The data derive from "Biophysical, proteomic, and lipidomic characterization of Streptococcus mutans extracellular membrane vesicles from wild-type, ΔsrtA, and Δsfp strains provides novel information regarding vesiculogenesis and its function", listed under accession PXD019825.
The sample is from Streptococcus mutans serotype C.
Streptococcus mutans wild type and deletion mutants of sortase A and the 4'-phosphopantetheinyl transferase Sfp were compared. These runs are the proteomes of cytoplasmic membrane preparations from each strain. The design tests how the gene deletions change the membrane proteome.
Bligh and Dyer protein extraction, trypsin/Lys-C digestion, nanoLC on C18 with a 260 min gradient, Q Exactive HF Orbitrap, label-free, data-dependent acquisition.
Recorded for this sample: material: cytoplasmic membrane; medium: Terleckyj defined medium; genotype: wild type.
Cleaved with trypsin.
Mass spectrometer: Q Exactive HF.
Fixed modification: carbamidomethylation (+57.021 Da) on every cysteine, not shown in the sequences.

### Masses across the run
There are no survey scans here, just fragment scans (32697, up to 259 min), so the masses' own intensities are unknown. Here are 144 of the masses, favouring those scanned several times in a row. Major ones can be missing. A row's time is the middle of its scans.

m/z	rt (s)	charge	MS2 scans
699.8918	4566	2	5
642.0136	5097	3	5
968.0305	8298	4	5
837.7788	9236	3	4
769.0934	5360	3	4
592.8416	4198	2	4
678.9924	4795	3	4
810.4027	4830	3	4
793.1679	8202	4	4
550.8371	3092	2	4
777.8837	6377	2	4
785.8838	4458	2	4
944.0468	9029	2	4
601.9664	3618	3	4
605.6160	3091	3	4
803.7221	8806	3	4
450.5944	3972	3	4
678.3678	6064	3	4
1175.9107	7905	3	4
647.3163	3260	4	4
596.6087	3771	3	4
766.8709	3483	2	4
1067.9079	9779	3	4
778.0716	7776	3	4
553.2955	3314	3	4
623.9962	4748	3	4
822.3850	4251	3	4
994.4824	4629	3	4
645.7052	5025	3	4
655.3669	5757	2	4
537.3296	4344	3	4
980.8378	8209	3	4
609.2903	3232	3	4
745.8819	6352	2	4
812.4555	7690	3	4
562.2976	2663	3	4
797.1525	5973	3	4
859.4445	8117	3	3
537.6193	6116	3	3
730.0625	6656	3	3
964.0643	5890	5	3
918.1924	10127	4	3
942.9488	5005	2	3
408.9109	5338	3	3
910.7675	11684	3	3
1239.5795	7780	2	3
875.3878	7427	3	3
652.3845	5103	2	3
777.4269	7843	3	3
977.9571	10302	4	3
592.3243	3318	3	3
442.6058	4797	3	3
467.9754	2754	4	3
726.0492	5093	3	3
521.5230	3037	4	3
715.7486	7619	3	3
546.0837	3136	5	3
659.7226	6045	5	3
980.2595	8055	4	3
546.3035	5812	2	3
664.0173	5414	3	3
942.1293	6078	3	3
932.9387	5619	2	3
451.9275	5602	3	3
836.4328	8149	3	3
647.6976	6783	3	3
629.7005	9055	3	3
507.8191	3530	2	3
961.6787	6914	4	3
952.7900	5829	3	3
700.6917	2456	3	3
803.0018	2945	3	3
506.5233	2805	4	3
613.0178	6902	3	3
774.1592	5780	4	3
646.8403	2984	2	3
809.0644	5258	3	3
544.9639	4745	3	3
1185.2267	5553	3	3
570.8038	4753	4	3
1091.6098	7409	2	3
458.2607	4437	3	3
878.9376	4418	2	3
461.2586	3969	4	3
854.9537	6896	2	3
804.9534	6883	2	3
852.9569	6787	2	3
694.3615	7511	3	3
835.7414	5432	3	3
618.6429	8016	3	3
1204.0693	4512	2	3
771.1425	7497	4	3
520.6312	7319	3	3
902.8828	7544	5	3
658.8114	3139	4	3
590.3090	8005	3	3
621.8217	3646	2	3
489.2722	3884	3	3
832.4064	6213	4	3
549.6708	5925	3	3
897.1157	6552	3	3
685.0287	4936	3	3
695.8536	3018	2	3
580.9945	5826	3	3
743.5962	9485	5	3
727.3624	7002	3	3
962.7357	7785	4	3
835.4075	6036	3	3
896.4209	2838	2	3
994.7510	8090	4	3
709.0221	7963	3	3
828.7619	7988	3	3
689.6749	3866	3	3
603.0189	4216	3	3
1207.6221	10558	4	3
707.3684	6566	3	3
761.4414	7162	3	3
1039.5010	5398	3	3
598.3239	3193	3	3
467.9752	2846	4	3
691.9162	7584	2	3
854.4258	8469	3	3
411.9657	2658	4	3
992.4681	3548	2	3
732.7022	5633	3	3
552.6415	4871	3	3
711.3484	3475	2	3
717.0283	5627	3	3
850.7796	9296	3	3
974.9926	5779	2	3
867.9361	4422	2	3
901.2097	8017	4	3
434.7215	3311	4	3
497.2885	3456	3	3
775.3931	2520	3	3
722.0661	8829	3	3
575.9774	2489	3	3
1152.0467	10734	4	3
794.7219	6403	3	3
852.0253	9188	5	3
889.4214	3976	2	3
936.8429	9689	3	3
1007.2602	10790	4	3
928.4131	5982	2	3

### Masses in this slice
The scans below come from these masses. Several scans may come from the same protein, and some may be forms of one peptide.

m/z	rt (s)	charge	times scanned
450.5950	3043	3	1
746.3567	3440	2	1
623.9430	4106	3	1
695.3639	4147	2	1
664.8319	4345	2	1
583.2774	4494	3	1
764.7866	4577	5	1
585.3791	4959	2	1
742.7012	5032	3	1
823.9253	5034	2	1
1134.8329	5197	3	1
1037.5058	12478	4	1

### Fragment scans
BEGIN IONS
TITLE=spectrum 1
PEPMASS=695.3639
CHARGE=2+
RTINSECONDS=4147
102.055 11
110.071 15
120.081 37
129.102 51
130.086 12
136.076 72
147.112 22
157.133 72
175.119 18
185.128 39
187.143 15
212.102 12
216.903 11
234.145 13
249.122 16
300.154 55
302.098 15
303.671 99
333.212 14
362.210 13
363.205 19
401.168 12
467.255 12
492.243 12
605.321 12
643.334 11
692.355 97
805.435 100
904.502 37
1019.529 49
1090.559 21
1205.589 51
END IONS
Proposed peptide: ALDADVISIETSR - 99%
Protein: 5-methyltetrahydropteroyltriglutamate--homocysteine methyltransferase (metE, Q8CWX6)
Peaks accounted for: y1 (175.119), y4 (492.243), y5 (605.321), y6 (692.355), y7 (805.435), y8 (904.502), y9 (1019.529), y10 (1090.559), y11 (1205.589), b2 (185.128), b3 (300.154), a2 (157.133), int DAD (302.098), int DADV (401.168), Imm-E (102.055)

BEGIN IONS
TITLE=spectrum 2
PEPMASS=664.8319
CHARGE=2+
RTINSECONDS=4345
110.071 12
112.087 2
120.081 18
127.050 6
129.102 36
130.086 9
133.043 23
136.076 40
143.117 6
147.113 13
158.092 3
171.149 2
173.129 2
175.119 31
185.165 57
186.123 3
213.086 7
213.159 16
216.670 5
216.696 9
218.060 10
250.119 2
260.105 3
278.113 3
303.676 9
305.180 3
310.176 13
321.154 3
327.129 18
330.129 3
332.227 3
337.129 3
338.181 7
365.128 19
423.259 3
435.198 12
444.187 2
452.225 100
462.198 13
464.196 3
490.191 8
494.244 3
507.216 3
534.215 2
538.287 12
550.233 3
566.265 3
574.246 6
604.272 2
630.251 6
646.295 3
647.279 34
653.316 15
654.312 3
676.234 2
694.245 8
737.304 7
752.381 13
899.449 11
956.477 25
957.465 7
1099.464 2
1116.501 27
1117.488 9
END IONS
Proposed peptide: IVCGFVDDIYK - 99%
Protein: GTP pyrophosphokinase family protein (IGS65_003565, A0AAX1K446)
Peaks accounted for: y1 (147.113), y2 (310.176), y3 (423.259), y4 (538.287), y5 (653.316), y6 (752.381), y7 (899.449), y8 (956.477), y9 (1116.501), b2 (213.159), y1-H2O (129.102), y1-NH3 (130.086), y9-NH3 (1099.464), a2 (185.165), int VDD (330.129), int CGF (365.128), int VCGF (464.196), Imm-F (120.081), Imm-C(cam) (133.043), Imm-Y (136.076)

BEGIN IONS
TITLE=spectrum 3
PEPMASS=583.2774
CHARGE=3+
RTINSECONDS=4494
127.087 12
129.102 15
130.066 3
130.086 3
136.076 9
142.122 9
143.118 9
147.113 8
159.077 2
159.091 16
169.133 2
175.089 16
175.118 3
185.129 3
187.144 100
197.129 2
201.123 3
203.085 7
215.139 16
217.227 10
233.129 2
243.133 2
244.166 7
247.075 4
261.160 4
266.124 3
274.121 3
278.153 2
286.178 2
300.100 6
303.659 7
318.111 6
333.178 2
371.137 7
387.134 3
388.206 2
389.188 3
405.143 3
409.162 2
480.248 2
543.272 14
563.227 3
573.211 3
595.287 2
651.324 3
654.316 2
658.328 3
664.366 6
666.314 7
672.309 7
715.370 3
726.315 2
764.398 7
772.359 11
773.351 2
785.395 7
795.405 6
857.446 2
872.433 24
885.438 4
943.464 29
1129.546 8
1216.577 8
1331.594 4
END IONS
Proposed peptide: TIAMDSWASLEHQMK - 99%
Protein: GTP pyrophosphokinase family protein (IGS65_003565, A0AAX1K446)
Peaks accounted for: y1 (147.113), y2 (278.153), y4 (543.272), y5 (672.309), y6 (785.395), y7 (872.433), y8 (943.464), y9 (1129.546), y10 (1216.577), y11 (1331.594), y11²⁺ (666.314), b2 (215.139), b3 (286.178), y1-H2O (129.102), y1-NH3 (130.086), y3-NH3 (389.188), y5-H2O (654.316), b2-H2O (197.129), a2 (187.144), int AS (159.077), int AM-CO (175.089), int IA (185.129), int SL (201.123), int AM (203.085), int LE (243.133), int MD (247.075), int HQ (266.124), int SW (274.121), int AMD (318.111), int AMDS (405.143), Imm-W (159.091)

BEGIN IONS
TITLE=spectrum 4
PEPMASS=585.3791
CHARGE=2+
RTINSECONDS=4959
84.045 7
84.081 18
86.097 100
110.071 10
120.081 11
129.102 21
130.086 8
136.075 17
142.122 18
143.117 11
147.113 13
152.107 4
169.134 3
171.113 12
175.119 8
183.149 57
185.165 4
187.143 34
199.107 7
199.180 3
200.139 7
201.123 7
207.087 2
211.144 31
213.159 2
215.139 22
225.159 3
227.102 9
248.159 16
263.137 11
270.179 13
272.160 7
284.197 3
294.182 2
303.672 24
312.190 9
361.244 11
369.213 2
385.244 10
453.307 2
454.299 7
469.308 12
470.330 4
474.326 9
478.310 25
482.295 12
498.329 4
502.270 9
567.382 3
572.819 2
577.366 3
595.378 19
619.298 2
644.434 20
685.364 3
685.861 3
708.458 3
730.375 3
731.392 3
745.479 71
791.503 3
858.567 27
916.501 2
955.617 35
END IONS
Proposed peptide: ITPLTGLILTK - 99%
Protein: Signal recognition particle receptor FtsY (ftsY, Q8CWX8)
Peaks accounted for: y1 (147.113), y2 (248.159), y3 (361.244), y4 (474.326), y6 (644.434), y7 (745.479), y8 (858.567), y9 (955.617), y9²⁺ (478.310), b2 (215.139), b3 (312.190), y1-H2O (129.102), y1-NH3 (130.086), y9-H2O²⁺ (469.308), b3-H2O (294.182), b8-H2O (791.503), a2 (187.143), a3 (284.197), int GL-CO (143.117), int GL (171.113), int PL-CO (183.149), int TP (199.107), int PL (211.144), int LTG (272.160), int PLTG (369.213), int LTGL (385.244), int PLTGL (482.295), int PLTGLI (595.378), Imm-K-NH3 (84.081), Imm-L/I (86.097)

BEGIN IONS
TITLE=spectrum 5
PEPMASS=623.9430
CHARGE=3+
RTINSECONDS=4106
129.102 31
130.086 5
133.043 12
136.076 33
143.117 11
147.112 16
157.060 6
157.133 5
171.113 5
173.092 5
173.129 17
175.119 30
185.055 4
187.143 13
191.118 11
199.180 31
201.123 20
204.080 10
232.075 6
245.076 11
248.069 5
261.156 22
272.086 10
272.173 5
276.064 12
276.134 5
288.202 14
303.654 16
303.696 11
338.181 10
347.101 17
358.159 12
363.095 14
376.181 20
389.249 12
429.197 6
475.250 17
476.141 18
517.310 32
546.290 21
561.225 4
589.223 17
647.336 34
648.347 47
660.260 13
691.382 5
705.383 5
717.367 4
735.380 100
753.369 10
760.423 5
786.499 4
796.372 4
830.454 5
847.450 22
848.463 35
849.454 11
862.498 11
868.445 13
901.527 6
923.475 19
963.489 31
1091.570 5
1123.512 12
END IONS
Proposed peptide: CADELASCDLSMQTIR - 99%
Protein: GTP pyrophosphokinase family protein (IGS65_003565, A0AAX1K446)
Peaks accounted for: y1 (175.119), y2 (288.202), y3 (389.249), y4 (517.310), y5 (648.347), y6 (735.380), y7 (848.463), y8 (963.489), y9 (1123.512), b2 (232.075), b3 (347.101), b4 (476.141), b5 (589.223), b6 (660.260), y6-H2O (717.367), y7-H2O (830.454), a1 (133.043), a2 (204.080), int LS-CO (173.129), int LS (201.123), int DE (245.076), int SC (248.069), int CD (276.064), int DEL (358.159), int SCD (363.095), int ADEL (429.197)
Probably mixed in: LITVHMGNGVSLTAVDGGK/3 at m/z 623.67, with y1 (147.112), y3 (261.156), y4 (376.181), y5 (475.250), y6 (546.290), y7 (647.336), y9 (847.450), b9 (923.475)

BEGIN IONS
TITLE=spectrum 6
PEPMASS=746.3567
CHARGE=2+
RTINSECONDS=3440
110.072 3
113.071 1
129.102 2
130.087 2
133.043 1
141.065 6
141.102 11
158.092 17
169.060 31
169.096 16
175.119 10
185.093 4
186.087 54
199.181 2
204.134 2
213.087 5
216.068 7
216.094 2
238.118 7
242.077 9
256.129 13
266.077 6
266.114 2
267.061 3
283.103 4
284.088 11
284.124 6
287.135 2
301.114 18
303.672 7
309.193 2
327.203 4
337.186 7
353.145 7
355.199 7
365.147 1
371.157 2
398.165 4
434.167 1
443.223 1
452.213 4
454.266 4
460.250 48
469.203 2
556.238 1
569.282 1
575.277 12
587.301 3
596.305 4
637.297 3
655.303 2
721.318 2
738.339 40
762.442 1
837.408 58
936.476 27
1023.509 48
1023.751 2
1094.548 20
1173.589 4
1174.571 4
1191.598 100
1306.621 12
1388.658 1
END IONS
Proposed peptide: NADPASVVYDGVER - 99%
Protein: Signal recognition particle receptor FtsY (ftsY, Q8CWX8)
Peaks accounted for: y1 (175.119), y4 (460.250), y5 (575.277), y6 (738.339), y7 (837.408), y8 (936.476), y9 (1023.509), y10 (1094.548), y11 (1191.598), y11²⁺ (596.305), y12 (1306.621), b2 (186.087), b3 (301.114), b4 (398.165), b5 (469.203), b6 (556.238), b7 (655.303), y2-NH3 (287.135), y4-NH3 (443.223), y6-NH3 (721.318), y11-H2O (1173.589), y11-NH3 (1174.571), y11-H2O²⁺ (587.301), b2-NH3 (169.060), b3-H2O (283.103), b3-NH3 (284.088), b7-H2O (637.297), a2 (158.092), int PA-CO (141.102), int PA (169.096), int DP-CO (185.093), int DP (213.087), int PAS-H2O (238.118), int PAS (256.129), int ADP (284.124), int PASV (355.199), int DPAS (371.157), int PASVV (454.266)

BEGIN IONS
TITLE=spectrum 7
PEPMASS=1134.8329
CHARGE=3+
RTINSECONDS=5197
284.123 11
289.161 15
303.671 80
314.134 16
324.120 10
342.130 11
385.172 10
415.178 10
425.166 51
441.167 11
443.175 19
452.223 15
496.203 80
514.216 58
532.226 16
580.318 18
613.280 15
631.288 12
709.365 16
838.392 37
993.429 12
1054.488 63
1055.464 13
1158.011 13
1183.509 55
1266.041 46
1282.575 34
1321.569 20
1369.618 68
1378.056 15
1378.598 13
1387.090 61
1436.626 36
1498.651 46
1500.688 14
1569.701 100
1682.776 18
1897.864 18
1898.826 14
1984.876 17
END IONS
Proposed peptide: ETETAVNQSEEEASSQIAESVESEEEKYNR - 99%
Protein: Signal recognition particle receptor FtsY (ftsY, Q8CWX8)
Peaks accounted for: y2 (289.161), y3 (452.223), y4 (580.318), y5 (709.365), y6 (838.392), y8 (1054.488), y9 (1183.509), y10 (1282.575), y11 (1369.618), y12 (1498.651), y13 (1569.701), y14 (1682.776), y16 (1897.864), y17 (1984.876), b5 (532.226), b6 (631.288), b3-H2O (342.130), b4-H2O (443.175), b5-H2O (514.216), b6-H2O (613.280)

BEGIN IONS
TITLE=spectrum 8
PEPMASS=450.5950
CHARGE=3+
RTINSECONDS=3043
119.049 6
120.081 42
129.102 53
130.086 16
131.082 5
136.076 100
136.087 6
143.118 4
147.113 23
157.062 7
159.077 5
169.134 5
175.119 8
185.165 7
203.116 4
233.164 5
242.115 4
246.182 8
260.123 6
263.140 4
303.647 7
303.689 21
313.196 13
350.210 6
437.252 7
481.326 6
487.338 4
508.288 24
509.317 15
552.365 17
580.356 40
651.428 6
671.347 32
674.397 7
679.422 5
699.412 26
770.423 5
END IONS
Proposed peptide: RGVPVAVYAYVR - 99%
Protein: Glycoside hydrolase family 25 protein (IGS65_004515, A0AAX1K624)
Peaks accounted for: y1 (175.119), y3 (437.252), y4 (508.288), y5 (671.347), y6 (770.423), b3 (313.196), b5 (509.317), b6 (580.356), b7 (679.422), a5 (481.326), a6 (552.365), a7 (651.428), int VY (263.140), Imm-Y (136.076)

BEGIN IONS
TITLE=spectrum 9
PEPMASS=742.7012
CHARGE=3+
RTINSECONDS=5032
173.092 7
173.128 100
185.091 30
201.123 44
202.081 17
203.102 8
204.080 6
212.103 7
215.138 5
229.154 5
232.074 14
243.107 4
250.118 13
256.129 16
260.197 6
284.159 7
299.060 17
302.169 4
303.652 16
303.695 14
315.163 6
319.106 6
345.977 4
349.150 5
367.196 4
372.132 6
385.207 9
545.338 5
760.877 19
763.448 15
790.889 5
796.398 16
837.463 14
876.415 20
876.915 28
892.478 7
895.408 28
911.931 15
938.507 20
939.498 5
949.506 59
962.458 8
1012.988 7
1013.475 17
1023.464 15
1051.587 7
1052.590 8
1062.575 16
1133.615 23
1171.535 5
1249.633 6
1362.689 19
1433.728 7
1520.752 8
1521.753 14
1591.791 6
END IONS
Proposed peptide: no peptide assigned

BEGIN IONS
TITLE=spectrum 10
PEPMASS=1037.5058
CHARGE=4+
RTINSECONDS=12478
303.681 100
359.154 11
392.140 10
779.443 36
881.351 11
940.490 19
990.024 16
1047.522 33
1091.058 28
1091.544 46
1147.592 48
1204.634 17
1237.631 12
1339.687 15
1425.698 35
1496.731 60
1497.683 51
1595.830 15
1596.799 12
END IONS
Proposed peptide: NVDEEFFEDLEEMLILSDVGVQVASTLTEDLRYEAK - 90%
Protein: Signal recognition particle receptor FtsY (ftsY, Q8CWX8)
Peaks accounted for: y6 (779.443), y10 (1237.631), y12 (1425.698), y13 (1496.731), y14 (1595.830), y17²⁺ (940.490), y18²⁺ (990.024), y19²⁺ (1047.522), y20²⁺ (1091.058), y21²⁺ (1147.592), b7 (881.351), int SDVG (359.154)

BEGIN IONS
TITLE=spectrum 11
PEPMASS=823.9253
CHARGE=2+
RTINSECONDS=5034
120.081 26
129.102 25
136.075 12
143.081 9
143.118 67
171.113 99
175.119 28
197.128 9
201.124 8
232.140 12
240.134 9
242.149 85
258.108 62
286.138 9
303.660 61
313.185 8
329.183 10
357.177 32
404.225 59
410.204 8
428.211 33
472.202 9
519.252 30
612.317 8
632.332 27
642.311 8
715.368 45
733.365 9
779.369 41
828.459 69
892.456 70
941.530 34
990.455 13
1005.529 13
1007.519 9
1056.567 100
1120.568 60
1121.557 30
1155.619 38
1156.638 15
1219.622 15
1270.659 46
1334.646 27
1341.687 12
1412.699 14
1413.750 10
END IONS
Proposed peptide: AVAADVDILM[Oxidation]IDTAGR - 99%
Protein: Signal recognition particle receptor FtsY (ftsY, Q8CWX8)
Peaks accounted for: y1 (175.119), y2 (232.140), y4 (404.225), y5 (519.252), y6 (632.332), y7 (779.369), y8 (892.456), y9 (1005.529), y10 (1120.568), y11 (1219.622), y12 (1334.646), b2 (171.113), b3 (242.149), b4 (313.185), b5 (428.211), b7 (642.311), y7-CH4SO (715.368), y8-CH4SO (828.459), y10-CH4SO (1056.567), y12-CH4SO (1270.659), b5-H2O (410.204), a2 (143.118), int AA (143.081), int AAD (258.108), int ADV (286.138), int VAAD (357.177)

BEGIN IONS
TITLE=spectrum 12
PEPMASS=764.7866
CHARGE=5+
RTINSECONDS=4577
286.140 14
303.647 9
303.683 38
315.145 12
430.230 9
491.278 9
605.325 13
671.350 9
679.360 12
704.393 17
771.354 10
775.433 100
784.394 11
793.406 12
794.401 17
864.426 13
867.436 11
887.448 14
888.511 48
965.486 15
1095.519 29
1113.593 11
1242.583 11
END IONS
Proposed peptide: LN[Deamidated]YDLHQYTSQGHIEGFKNTLDLNQIAVNKDTK picked at isotope +1 - 20%; alternatively LNYDLHQYTSQGHIEGFKN[Deamidated]TLDLNQIAVNKDTK picked at isotope +1 - 15%; alternatively LNYDLHQYTSQGHIEGFKNTLDLNQIAVNKDTK picked at isotope +2 - 10%; alternatively LNYDLHQYTSQGHIEGFKNTLDLN[Deamidated]QIAVNKDTK picked at isotope +1 - 5%
A deamidated peptide is hard to tell from a heavier isotope of the unmodified one.
Protein: Glycoside hydrolase family 25 protein (IGS65_004515, A0AAX1K624), if the peptide is right
Peaks accounted for, taking the likeliest candidate: y4 (491.278), y5 (605.325), y6 (704.393), y7 (775.433), y8 (888.511), y10-NH3 (1113.593), y12-NH3²⁺ (671.350)

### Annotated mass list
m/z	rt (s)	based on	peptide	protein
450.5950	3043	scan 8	RGVPVAVYAYVR	Glycoside hydrolase family 25 protein (A0AAX1K624)
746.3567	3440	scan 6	NADPASVVYDGVER	ftsY
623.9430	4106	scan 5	CADELASCDLSMQTIR	GTP pyrophosphokinase family protein (A0AAX1K446)
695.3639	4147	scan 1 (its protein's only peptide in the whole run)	ALDADVISIETSR	metE (rests on one peptide)
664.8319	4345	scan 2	IVCGFVDDIYK	GTP pyrophosphokinase family protein (A0AAX1K446)
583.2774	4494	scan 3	TIAMDSWASLEHQMK	GTP pyrophosphokinase family protein (A0AAX1K446)
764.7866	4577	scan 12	LN[Deamidated]YDLHQYTSQGHIEGFKNTLDLNQIAVNKDTK picked at isotope +1 (only a guess)	Glycoside hydrolase family 25 protein (A0AAX1K624), if the peptide is right
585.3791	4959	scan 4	ITPLTGLILTK	ftsY
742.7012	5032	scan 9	unlabelled	-
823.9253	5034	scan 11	AVAADVDILM[Oxidation]IDTAGR	ftsY
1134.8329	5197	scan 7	ETETAVNQSEEEASSQIAESVESEEEKYNR	ftsY
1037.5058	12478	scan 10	NVDEEFFEDLEEMLILSDVGVQVASTLTEDLRYEAK	ftsY

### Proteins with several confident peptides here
- Scans 2, 3 and 5: 3 peptides of GTP pyrophosphokinase family protein (IGS65_003565, A0AAX1K446). These scans cover residues 82-92, 152-166 and 184-199 of its 207 residues.
- Scans 4, 6, 7, 10 and 11: 5 peptides of Signal recognition particle receptor FtsY (ftsY, Q8CWX8). These scans cover residues 170-199, 221-256, 358-387 and 438-448 of its 498 residues.